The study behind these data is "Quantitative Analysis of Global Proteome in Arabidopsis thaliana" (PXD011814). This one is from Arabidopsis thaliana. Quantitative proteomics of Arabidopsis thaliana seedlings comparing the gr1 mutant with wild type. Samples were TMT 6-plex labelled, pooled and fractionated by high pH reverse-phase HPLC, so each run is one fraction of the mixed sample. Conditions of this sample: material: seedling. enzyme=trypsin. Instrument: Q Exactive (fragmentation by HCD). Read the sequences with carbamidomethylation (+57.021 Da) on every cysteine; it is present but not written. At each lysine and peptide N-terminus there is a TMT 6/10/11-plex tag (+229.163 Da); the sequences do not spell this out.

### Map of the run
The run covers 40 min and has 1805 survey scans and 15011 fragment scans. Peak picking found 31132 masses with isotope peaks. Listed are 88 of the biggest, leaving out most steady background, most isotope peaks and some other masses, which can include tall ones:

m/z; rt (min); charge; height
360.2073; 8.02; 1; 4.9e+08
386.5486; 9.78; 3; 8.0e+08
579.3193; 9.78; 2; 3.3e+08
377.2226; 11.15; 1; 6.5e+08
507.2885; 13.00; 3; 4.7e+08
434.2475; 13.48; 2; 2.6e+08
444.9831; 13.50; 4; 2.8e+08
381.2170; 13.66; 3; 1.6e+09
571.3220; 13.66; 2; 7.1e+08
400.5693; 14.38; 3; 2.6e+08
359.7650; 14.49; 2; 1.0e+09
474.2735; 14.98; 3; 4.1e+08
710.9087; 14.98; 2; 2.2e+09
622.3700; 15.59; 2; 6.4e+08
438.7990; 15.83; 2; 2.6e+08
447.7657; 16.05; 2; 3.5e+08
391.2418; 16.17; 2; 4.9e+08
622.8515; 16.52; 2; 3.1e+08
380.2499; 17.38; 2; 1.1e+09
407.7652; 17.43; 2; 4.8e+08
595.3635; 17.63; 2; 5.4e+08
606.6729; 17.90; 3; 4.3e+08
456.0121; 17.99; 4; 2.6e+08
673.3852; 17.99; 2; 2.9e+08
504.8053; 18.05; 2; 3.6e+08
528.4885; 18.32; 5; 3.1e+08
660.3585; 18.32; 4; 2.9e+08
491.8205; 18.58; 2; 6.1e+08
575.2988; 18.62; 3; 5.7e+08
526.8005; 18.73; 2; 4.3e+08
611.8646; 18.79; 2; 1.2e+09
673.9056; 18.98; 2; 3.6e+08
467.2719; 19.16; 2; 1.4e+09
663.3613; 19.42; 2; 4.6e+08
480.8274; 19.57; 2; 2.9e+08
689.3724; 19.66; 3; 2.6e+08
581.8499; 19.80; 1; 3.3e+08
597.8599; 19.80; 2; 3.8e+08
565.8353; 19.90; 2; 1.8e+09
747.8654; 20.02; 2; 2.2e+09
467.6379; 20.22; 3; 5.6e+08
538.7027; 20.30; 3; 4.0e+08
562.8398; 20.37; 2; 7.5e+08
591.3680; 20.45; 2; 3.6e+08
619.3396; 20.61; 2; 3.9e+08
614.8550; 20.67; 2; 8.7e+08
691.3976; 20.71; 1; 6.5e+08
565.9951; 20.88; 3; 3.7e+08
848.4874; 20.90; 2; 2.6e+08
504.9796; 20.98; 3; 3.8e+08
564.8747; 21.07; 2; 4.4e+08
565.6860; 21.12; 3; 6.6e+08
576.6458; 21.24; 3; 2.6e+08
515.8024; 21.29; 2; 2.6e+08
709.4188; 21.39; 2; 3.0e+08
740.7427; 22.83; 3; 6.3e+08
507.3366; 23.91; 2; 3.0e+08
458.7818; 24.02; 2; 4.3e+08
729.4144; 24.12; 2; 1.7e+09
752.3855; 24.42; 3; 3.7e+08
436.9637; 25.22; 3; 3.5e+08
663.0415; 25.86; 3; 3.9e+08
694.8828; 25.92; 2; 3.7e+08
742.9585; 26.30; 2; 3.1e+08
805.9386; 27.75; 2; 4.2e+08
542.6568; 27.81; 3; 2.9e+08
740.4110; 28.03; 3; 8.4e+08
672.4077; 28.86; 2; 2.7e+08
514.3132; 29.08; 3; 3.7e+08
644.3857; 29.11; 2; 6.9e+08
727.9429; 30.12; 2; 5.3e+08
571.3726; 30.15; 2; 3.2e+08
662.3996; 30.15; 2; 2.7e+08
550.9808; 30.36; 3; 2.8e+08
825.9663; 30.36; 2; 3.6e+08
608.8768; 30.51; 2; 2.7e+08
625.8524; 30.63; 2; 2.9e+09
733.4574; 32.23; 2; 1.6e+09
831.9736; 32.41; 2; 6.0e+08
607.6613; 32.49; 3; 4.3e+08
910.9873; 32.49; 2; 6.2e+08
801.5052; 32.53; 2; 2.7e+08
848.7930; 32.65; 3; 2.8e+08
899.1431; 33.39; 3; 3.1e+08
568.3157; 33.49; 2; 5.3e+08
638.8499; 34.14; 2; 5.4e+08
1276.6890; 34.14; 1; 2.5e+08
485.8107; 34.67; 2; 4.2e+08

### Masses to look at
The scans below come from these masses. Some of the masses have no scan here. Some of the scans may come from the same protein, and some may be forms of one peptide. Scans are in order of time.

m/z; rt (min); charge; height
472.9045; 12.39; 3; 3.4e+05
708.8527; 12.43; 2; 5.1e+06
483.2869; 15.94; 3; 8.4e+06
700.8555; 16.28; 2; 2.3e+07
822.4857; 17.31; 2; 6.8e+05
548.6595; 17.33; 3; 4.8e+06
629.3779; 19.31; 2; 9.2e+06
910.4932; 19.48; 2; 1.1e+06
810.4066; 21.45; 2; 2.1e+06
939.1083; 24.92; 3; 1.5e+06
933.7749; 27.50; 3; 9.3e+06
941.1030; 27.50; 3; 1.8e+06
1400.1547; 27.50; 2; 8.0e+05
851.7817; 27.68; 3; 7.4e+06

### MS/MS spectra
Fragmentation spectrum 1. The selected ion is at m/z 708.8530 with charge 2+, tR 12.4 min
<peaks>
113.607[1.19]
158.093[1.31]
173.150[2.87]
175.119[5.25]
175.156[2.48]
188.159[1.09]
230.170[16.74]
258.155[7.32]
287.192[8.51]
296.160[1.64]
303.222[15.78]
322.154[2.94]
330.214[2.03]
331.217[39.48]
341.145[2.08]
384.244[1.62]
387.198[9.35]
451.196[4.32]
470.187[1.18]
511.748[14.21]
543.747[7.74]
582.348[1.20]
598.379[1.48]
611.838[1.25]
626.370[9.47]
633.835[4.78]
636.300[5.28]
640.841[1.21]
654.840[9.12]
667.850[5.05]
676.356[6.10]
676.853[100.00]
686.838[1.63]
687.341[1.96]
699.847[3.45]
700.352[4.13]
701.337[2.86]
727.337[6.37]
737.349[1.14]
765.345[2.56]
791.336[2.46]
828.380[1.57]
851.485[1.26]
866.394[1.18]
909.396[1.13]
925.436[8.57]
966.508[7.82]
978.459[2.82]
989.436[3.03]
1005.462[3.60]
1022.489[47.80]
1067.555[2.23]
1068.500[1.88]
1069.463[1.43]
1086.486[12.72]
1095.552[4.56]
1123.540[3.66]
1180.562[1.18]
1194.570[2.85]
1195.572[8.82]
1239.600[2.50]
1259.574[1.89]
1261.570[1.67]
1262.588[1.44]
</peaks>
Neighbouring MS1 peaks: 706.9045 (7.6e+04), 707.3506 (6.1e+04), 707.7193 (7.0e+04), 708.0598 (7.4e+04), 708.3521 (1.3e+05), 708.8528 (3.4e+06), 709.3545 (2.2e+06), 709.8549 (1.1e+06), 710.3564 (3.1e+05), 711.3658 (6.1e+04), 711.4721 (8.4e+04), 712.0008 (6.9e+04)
Leading candidate: TPPTPQDEM[+15.9949]R
Confidence in the match: near certain
Peak assignments:
* 676.85 = parent-CH4SO 2+
* 1022.49 = y9-CH4SO
* 331.22 = b1
* 230.17 = intact tag
* 303.22 = a1
* 511.75 = y9-CH4SO 2+
* 1086.49 = y9
* 626.37 = b4
* 387.20 = y3-CH4SO
* 925.44 = y8-CH4SO
* 966.51 = b7
* 543.75 = y9 2+
* 258.16 = y2-CH4SO
* 727.34 = y6-CH4SO
* 636.30 = PPTPQD internal
* 175.12 = y1
* 1095.55 = b8
* 451.20 = y3
* 700.35 = parent-H2O 2+ iso1
* 699.85 = parent-H2O 2+
* 989.44 = y8
* 322.15 = y2
* 791.34 = y6
* 1067.56 = a8
* 341.15 = PQD internal
* 296.16 = PPT internal
* 828.38 = y7-CH4SO
* 598.38 = a4
* 1069.46 = y9-NH3
* 158.09 = y1-NH3
* 851.49 = b6
* 470.19 = PQDE internal

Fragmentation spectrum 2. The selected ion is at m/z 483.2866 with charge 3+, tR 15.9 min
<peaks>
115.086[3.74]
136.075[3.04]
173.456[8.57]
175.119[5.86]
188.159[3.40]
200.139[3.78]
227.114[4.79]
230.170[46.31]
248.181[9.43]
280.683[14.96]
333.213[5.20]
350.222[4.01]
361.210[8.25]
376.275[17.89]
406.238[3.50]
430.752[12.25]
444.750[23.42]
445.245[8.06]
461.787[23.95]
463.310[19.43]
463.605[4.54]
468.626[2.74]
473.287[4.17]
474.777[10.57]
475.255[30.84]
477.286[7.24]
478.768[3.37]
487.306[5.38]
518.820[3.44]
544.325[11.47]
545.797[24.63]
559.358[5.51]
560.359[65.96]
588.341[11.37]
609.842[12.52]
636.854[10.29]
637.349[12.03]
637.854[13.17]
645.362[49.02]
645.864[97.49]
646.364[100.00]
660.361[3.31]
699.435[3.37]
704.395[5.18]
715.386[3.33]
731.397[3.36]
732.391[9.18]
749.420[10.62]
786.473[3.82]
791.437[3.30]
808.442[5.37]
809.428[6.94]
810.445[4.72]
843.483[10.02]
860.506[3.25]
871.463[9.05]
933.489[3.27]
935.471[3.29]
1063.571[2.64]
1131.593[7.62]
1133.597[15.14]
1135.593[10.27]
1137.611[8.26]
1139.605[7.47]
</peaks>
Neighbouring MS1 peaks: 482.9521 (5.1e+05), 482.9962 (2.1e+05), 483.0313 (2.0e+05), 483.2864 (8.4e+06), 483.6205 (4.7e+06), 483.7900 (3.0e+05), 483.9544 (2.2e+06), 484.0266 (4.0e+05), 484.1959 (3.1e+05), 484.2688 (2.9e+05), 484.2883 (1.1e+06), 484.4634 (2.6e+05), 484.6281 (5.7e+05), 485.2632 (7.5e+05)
Leading candidate: MNIGSRPSK
Confidence in the match: near certain
Peak assignments:
* 560.36 = y3
* 645.36 = b4
* 230.17 = intact tag
* 475.26 = b2
* 444.75 = b6 2+
* 463.31 = y2
* 376.28 = y1
* 280.68 = y3 2+
* 544.33 = y8 2+
* 588.34 = b3
* 843.48 = y6-NH3
* 732.39 = b5
* 871.46 = b6-NH3
* 361.21 = b1
* 477.29 = parent-H2O 3+
* 487.31 = y7 2+
* 333.21 = a1
* 704.40 = a5
* 350.22 = y4-NH3 2+
* 786.47 = y5-NH3
* 699.44 = y4-NH3
* 860.51 = y6

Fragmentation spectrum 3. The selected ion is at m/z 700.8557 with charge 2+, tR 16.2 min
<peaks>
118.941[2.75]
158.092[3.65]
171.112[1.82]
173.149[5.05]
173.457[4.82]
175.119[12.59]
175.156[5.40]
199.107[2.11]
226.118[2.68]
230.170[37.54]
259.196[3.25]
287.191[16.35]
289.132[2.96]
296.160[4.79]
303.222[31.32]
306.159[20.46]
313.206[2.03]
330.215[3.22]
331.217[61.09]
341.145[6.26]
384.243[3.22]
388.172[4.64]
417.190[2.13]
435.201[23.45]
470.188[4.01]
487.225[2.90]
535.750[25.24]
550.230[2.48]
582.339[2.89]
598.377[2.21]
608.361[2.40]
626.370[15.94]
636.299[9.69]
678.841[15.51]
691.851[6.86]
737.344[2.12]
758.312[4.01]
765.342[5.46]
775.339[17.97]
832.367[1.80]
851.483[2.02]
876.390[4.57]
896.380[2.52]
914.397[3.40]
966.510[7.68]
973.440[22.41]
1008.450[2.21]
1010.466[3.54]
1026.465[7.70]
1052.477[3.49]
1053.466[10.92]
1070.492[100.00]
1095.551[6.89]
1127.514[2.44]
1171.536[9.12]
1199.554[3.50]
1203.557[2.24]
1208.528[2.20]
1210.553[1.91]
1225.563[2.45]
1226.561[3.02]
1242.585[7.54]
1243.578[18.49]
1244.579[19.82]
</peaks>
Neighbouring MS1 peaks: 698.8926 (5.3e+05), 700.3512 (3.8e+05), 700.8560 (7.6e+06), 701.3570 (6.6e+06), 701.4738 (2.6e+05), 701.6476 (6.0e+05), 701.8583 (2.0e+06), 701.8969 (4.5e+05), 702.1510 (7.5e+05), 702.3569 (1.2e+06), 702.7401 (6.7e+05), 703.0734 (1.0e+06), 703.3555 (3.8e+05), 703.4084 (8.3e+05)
Relative to scan 1, this peptide measures about 15.99 Da lighter. Recurring here: that scan's b1, b4, b6, b7, b8 and y1. Shifted by that mass: scan 1's y2 to 306.16, y3 to 435.20, y6 to 775.34, y8 to 973.44, y9 to 1070.49.
Leading candidate: TPPTPQDEMR
Confidence in the match: near certain
Peak assignments:
* 1070.49 = y9
* 331.22 = b1
* 230.17 = intact tag
* 303.22 = a1
* 535.75 = y9 2+
* 435.20 = y3
* 973.44 = y8
* 306.16 = y2
* 775.34 = y6
* 626.37 = b4
* 175.12 = y1
* 1053.47 = y9-NH3
* 636.30 = PPTPQD internal
* 966.51 = b7
* 1095.55 = b8
* 691.85 = parent-H2O 2+
* 341.15 = PQD internal
* 296.16 = PPT internal
* 388.17 = y6 2+
* 876.39 = y7
* 470.19 = PQDE internal
* 758.31 = y6-NH3
* 158.09 = y1-NH3
* 1052.48 = y9-H2O
* 289.13 = y2-NH3
* 487.23 = y8 2+
* 226.12 = PQ internal
* 550.23 = y4
* 608.36 = b4-H2O
* 598.38 = a4
* 417.19 = y3-H2O
* 199.11 = PT internal
* 851.48 = b6
* 171.11 = PT-CO internal

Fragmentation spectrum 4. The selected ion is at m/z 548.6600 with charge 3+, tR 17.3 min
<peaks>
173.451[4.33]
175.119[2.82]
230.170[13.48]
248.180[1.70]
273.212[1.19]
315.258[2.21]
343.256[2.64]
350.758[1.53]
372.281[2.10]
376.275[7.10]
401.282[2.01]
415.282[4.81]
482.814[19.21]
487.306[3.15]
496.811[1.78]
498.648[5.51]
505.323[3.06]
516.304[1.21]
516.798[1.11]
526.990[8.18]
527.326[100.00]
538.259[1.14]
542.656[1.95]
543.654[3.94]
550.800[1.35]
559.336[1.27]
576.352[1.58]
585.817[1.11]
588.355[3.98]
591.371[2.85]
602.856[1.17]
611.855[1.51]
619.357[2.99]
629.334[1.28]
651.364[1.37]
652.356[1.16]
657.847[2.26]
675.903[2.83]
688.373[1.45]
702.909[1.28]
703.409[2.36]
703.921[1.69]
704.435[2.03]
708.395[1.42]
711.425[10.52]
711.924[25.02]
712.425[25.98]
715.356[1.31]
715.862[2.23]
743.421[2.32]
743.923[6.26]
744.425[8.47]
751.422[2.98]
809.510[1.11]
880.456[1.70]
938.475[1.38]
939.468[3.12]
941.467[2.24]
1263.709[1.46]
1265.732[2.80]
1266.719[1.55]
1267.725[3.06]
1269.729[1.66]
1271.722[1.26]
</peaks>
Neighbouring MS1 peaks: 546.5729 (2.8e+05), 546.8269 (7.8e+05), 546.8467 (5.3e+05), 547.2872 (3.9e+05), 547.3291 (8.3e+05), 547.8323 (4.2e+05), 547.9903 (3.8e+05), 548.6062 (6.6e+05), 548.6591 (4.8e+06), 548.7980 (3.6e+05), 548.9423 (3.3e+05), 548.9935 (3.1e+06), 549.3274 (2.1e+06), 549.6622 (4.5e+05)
Leading candidate: IKEYM[+15.9949]EK
Confidence in the match: very likely
Peak assignments:
* 527.33 = parent-CH4SO 3+
* 230.17 = intact tag
* 376.28 = y1
* 415.28 = b3 2+
* 588.36 = y3-CH4SO
* 487.31 = y2-H2O
* 505.32 = y2
* 751.42 = y4-CH4SO
* 343.26 = b1
* 315.26 = a1
* 542.66 = parent-H2O 3+
* 496.81 = b4 2+
* 350.76 = b2 2+
* 651.36 = y6 2+
* 652.36 = y3

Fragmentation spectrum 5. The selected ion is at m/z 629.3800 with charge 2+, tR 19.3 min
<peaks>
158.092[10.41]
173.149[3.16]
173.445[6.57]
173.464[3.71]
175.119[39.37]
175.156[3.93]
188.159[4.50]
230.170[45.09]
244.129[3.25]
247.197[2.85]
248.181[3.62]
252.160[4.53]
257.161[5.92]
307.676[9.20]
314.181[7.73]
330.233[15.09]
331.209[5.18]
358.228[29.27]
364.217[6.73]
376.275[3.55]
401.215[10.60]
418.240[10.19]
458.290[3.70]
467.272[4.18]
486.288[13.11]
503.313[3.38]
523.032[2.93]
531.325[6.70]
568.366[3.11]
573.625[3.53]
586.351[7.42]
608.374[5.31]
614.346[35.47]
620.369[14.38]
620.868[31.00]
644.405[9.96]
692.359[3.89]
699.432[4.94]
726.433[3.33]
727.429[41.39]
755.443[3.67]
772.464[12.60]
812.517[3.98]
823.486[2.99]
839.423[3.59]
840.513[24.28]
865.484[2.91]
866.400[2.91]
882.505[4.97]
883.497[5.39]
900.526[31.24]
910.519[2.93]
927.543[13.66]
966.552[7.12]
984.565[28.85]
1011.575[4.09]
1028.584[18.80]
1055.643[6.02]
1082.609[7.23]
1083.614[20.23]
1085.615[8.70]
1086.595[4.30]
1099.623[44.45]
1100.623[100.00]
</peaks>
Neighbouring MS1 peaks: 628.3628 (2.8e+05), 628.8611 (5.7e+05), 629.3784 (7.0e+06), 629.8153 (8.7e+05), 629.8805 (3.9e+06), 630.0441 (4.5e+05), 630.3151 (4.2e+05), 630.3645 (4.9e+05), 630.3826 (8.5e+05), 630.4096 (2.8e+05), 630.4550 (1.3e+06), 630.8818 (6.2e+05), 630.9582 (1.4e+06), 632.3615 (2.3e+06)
Leading candidate: QQQLLSGVR
Confidence in the match: near certain
Peak assignments:
* 230.17 = intact tag
* 727.43 = b4
* 175.12 = y1
* 614.35 = b3
* 900.53 = y8
* 620.87 = parent-NH3 2+
* 358.23 = b1
* 984.57 = b7
* 840.51 = b5
* 330.23 = a1
* 620.37 = parent-H2O 2+
* 927.54 = b6
* 486.29 = b2
* 772.46 = y7
* 401.22 = y4-NH3
* 158.09 = y1-NH3
* 418.24 = y4
* 644.41 = y6
* 314.18 = y3-NH3
* 586.35 = a3
* 966.55 = b7-H2O
* 531.33 = y5
* 257.16 = y2-NH3
* 883.50 = y8-NH3
* 331.21 = y3
* 699.43 = a4
* 812.52 = a5
* 458.29 = a2
* 755.44 = y7-NH3
* 244.13 = SGV internal
* 823.49 = b5-NH3
* 910.52 = b6-NH3

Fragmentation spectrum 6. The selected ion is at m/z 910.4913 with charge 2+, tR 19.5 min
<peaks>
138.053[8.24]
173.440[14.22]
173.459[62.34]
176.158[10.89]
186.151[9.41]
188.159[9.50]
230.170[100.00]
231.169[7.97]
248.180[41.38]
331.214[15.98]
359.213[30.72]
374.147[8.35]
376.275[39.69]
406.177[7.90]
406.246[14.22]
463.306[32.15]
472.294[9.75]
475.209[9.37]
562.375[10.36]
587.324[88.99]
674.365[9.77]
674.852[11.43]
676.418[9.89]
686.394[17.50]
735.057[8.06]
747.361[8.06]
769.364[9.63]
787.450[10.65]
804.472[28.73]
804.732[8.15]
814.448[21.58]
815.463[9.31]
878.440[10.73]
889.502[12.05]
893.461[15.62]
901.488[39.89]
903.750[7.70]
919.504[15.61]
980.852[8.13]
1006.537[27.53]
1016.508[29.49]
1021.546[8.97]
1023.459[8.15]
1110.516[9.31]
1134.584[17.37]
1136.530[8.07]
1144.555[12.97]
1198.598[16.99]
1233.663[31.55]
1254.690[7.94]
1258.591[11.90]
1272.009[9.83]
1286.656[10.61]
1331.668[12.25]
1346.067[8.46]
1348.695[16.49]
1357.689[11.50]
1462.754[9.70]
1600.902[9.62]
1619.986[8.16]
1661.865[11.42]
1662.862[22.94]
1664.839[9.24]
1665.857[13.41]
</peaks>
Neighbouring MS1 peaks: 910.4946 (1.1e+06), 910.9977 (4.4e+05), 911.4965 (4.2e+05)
Leading candidate: ELDVQSDQNVSK
Confidence in the match: near certain
Peak assignments:
* 230.17 = intact tag
* 587.32 = b3
* 901.49 = b6
* 376.28 = y1
* 463.31 = y2
* 1233.66 = y9
* 359.21 = b1
* 1016.51 = b7
* 804.47 = y5
* 1006.54 = y7
* 814.45 = b5
* 686.39 = b4
* 1134.58 = y8
* 1348.70 = y10
* 331.21 = a1
* 919.50 = y6
* 1144.56 = b8
* 1331.67 = y10-NH3
* 1258.59 = b9
* 1357.69 = b10
* 674.85 = y10 2+
* 787.45 = y5-NH3
* 562.38 = y3
* 676.42 = y4
* 472.29 = b2

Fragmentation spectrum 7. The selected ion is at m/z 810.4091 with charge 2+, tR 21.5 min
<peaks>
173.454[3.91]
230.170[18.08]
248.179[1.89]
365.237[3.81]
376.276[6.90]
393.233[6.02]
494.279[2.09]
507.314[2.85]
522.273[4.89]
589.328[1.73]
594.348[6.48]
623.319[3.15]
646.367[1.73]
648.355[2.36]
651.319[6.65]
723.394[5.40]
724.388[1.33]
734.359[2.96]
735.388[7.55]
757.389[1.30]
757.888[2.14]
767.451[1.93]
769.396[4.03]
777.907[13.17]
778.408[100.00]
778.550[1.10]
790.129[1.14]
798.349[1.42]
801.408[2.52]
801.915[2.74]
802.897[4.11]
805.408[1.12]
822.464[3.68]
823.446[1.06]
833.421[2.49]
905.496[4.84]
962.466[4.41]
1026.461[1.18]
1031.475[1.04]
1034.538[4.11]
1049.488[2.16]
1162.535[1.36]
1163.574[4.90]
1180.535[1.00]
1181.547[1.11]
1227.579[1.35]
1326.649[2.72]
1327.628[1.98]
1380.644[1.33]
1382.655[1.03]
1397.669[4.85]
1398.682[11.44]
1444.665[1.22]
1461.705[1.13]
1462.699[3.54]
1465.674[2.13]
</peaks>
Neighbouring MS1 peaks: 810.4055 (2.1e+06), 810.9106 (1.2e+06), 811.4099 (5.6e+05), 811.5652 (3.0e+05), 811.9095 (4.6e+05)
Leading candidate: YEEM[+15.9949]VESMK
Confidence in the match: near certain
Peak assignments:
* 778.41 = parent-CH4SO 2+
* 230.17 = intact tag
* 376.28 = y1
* 651.32 = b3
* 594.35 = y3
* 393.23 = b1
* 723.39 = y4
* 1163.57 = y8-CH4SO
* 522.27 = b2
* 905.50 = y6-CH4SO
* 962.47 = b6-CH4SO
* 1034.54 = y7-CH4SO
* 365.24 = a1
* 822.46 = y5
* 623.32 = a3
* 734.36 = b4-CH4SO
* 507.31 = y2
* 801.92 = parent-H2O 2+ iso1
* 801.41 = parent-H2O 2+
* 833.42 = b5-CH4SO
* 494.28 = a2
* 798.35 = b4
* 1227.58 = y8
* 1026.46 = b6
* 1181.55 = b8-CH4SO iso1
* 1180.54 = b8-CH4SO

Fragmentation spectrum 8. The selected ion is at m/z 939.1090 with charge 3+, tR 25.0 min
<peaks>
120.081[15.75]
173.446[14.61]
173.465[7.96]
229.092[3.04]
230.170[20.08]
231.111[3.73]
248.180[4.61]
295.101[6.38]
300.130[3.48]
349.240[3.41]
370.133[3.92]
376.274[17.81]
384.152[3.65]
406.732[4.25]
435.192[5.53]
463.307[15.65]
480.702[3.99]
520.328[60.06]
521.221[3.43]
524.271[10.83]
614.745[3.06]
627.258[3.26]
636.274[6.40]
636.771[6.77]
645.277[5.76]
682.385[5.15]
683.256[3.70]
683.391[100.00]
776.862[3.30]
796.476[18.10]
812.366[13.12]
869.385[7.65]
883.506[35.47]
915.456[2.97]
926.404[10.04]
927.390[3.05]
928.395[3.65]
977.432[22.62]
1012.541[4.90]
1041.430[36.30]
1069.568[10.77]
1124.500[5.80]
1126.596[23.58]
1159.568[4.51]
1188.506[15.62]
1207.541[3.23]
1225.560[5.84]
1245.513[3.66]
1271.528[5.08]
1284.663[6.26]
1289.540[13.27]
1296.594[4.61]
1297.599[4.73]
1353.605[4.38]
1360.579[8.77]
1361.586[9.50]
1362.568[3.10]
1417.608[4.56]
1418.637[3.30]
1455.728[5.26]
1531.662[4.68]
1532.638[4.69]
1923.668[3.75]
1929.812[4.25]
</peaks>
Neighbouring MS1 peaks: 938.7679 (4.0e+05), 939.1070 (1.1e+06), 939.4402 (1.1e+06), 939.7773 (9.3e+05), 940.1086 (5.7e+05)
Leading candidate: FM[+15.9949]CQGGDFTAGNGTGGESIYGSK
Confidence in the match: near certain
Peak assignments:
* 683.39 = y4
* 520.33 = y3
* 1041.43 = b7
* 883.51 = y6
* 1126.60 = y9
* 977.43 = b7-CH4SO
* 230.17 = intact tag
* 796.48 = y5
* 376.27 = y1
* 120.08 = Imm-F
* 463.31 = y2
* 1188.51 = b8
* 1289.54 = b9
* 812.37 = b4
* 524.27 = b2
* 1069.57 = y8
* 926.40 = b6
* 1361.59 = b10 iso1
* 1360.58 = b10
* 869.39 = b5
* 1284.66 = y11
* 1124.50 = b8-CH4SO
* 1455.73 = y13
* 1271.53 = b9-H2O
* 1012.54 = y7
* 1531.66 = b12
* 1417.61 = b11
* 1353.61 = b11-CH4SO
* 300.13 = AGNG internal
* 349.24 = a1
* 229.09 = GNG internal

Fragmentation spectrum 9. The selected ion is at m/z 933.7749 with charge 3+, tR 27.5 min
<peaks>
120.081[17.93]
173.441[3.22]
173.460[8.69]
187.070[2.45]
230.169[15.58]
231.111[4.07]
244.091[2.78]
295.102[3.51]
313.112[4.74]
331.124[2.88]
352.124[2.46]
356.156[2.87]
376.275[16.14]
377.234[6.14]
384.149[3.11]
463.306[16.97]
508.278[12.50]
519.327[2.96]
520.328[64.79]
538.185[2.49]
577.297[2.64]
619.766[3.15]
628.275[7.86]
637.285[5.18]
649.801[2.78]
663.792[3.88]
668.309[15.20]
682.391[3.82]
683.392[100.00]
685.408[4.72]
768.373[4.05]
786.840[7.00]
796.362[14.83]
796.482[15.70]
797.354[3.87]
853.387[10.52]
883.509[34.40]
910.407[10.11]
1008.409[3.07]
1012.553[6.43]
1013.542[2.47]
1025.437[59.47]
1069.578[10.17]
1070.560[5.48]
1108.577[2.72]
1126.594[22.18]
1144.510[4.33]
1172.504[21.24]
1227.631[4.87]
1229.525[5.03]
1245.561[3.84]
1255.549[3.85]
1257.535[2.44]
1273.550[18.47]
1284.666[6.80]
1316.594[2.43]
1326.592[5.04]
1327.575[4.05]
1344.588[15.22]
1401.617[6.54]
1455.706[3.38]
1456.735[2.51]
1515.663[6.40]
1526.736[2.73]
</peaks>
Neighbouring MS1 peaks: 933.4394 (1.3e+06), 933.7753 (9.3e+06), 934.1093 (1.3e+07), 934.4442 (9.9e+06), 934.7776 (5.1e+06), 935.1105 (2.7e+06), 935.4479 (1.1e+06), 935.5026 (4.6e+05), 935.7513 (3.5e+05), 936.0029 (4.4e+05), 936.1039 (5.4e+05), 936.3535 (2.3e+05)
Compared with scan 8, the neutral mass is about 16.00 Da lighter. Recurring here: scan 8's y4, y5, y6, y7, y8, y9, y11 and y13. Moved by the same mass: scan 8's b2 to 508.28, b4 to 796.36, b5 to 853.39, b6 to 910.41, b7 to 1025.44.
Leading candidate: FMCQGGDFTAGNGTGGESIYGSK
Confidence in the match: near certain
Peak assignments:
* 683.39 = y4
* 520.33 = y3
* 1025.44 = b7
* 883.51 = y6
* 1126.59 = y9
* 1172.50 = b8
* 1273.55 = b9
* 120.08 = Imm-F
* 463.31 = y2
* 376.28 = y1
* 796.48 = y5
* 230.17 = intact tag
* 1344.59 = b10
* 668.31 = b3
* 796.36 = b4
* 508.28 = b2
* 853.39 = b5
* 1069.58 = y8
* 910.41 = b6
* 1284.67 = y11
* 1401.62 = b11
* 1012.55 = y7
* 1515.66 = b12
* 377.23 = b1
* 1326.59 = b10-H2O
* 1227.63 = y10
* 1144.51 = a8
* 768.37 = a4
* 1327.58 = b10-NH3
* 1255.55 = b9-H2O
* 1245.56 = a9
* 1455.71 = y13
* 1008.41 = b7-NH3
* 331.12 = GGES internal
* 244.09 = GGE internal
* 1108.58 = y9-H2O
* 187.07 = GE internal
* 1316.59 = a10

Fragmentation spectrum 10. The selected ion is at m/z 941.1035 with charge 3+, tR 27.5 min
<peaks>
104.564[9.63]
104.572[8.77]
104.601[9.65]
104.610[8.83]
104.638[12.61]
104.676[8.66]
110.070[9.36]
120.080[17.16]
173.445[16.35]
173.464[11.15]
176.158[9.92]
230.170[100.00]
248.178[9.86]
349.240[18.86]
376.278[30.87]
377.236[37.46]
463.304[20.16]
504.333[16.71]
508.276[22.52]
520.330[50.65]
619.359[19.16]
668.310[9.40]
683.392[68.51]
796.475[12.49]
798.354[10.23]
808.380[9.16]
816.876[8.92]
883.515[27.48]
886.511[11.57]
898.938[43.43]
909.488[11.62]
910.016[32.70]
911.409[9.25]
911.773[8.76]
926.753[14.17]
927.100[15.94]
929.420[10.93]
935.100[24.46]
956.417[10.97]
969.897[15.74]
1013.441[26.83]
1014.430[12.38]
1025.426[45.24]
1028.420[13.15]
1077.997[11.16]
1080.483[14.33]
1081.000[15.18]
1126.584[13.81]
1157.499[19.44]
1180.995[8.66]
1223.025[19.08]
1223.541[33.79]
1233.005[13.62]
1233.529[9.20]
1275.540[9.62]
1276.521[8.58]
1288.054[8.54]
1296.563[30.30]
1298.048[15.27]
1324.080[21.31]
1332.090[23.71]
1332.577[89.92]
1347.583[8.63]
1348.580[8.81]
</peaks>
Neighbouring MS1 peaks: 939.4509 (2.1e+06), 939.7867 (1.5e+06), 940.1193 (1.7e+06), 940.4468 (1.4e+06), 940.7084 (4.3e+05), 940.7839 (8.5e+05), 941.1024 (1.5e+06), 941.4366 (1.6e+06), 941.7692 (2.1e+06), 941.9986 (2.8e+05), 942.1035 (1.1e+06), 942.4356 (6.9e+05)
Leading candidate: FMCQGGDFTAGNGTGGESIYGSK and a sodium ion in place of a proton (+21.982 Da), position not fixed by the fragments
Confidence in the match: toss-up
Peak assignments:
* 230.17 = intact tag
* 683.39 = y4
* 520.33 = y3
* 1025.43 = b7
* 898.94 = y16 2+
* 377.24 = b1
* 376.28 = y1
* 883.52 = y6
* 935.10 = parent-H2O 3+
* 508.28 = b2
* 463.30 = y2
* 1157.50 = y21 2+
* 1223.03 = y22 2+
* 349.24 = a1
* 120.08 = Imm-F
* 796.48 = y5
* 668.31 = b3
* 816.88 = y15-NH3 2+

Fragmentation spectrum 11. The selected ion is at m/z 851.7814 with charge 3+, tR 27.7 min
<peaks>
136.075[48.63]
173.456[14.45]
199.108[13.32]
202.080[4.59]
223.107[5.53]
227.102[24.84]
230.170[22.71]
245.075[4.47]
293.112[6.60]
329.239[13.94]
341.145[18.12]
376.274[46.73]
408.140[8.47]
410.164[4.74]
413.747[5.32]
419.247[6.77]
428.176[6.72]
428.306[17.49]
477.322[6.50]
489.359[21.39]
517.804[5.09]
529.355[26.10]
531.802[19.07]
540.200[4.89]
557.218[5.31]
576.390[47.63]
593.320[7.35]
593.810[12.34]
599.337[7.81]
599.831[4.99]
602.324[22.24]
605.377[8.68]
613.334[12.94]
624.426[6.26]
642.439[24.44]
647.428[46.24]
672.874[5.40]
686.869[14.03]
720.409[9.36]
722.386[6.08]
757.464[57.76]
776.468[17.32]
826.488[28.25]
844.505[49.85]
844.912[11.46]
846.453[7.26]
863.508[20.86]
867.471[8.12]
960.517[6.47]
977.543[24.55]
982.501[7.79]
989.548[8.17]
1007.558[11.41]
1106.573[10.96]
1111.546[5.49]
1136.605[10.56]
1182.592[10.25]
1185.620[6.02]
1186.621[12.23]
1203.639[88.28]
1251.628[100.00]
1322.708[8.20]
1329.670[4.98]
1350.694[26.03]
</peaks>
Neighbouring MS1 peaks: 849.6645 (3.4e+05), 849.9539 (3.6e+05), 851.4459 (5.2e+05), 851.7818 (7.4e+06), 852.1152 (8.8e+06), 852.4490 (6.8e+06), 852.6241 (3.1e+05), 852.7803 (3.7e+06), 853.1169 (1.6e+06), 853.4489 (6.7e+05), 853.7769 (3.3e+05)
Leading candidate: VVTIDSYEDVPENSEASLK
Confidence in the match: near certain
Peak assignments:
* 1251.63 = b9
* 1203.64 = y9
* 757.46 = b5
* 844.51 = b6
* 136.08 = Imm-Y
* 576.39 = y3
* 376.27 = y1
* 647.43 = y4
* 826.49 = b6-H2O
* 529.36 = b3
* 1350.69 = b10
* 227.10 = PE internal
* 977.54 = y7
* 642.44 = b4
* 230.17 = intact tag
* 602.32 = y9 2+
* 489.36 = y2
* 863.51 = y6
* 341.15 = PEN internal
* 428.31 = b2
* 776.47 = y5
* 329.24 = b1
* 199.11 = PE-CO internal
* 593.81 = y9-NH3 2+
* 1186.62 = y9-NH3
* 1007.56 = b7
* 1136.61 = b8
* 408.14 = YED internal
* 1322.71 = a10
* 989.55 = b7-H2O
* 593.32 = y9-H2O 2+
* 428.18 = PENS internal
* 293.11 = YE internal
* 960.52 = y7-NH3
* 624.43 = b4-H2O
* 1185.62 = y9-H2O
* 557.22 = PENSE internal
* 202.08 = NS internal
* 245.08 = ED internal

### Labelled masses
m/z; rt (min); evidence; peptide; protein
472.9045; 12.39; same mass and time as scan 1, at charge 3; TPPTPQDEM[+15.9949]R; phosphoenolpyruvate carboxylase (A0A7G2EJX0) (or a close relative)
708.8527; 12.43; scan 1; TPPTPQDEM[+15.9949]R; phosphoenolpyruvate carboxylase (A0A7G2EJX0) (or a close relative)
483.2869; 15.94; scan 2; MNIGSRPSK; phosphoenolpyruvate carboxylase (A0A7G2EJX0) (or a close relative)
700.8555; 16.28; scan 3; TPPTPQDEMR; phosphoenolpyruvate carboxylase (A0A7G2EJX0) (or a close relative)
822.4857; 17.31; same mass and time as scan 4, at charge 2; IKEYM[+15.9949]EK; phosphoenolpyruvate carboxylase (A0A7G2EJX0)
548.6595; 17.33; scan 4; IKEYM[+15.9949]EK; phosphoenolpyruvate carboxylase (A0A7G2EJX0)
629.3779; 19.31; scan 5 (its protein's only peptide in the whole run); QQQLLSGVR; Eukaryotic translation initiation factor 3 subunit L (Q8H152) (rests on one peptide)
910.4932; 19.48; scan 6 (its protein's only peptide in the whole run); ELDVQSDQNVSK; hypothetical protein (A0A7G2F6F4) (rests on one peptide)
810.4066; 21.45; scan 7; YEEM[+15.9949]VESMK; phosphoenolpyruvate carboxylase (A0A7G2EJX0)
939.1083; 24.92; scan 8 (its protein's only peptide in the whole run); FM[+15.9949]CQGGDFTAGNGTGGESIYGSK; CYP19-1 (or a close relative) (rests on one peptide)
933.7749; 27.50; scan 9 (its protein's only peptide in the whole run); FMCQGGDFTAGNGTGGESIYGSK; CYP19-1 (or a close relative) (rests on one peptide)
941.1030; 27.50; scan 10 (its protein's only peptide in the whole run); FMCQGGDFTAGNGTGGESIYGSK with a sodium ion in place of a proton (+21.982 Da) (unlocalised) (only a guess); CYP19-1 (or a close relative), if the peptide is right (rests on one peptide)
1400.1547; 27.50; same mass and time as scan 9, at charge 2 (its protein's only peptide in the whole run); FMCQGGDFTAGNGTGGESIYGSK; CYP19-1 (or a close relative) (rests on one peptide)
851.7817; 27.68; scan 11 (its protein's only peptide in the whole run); VVTIDSYEDVPENSEASLK; RD21B (rests on one peptide)

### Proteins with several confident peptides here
- Scans 1, 2, 3, 4 and 7: 4 peptides of phosphoenolpyruvate carboxylase (AT9943_LOCUS9249, A0A7G2EJX0). These scans cover residues 228-237, 747-755, 981-989 and 1043-1049 of its 1221 residues. 2 of the peptides could also come from a close relative.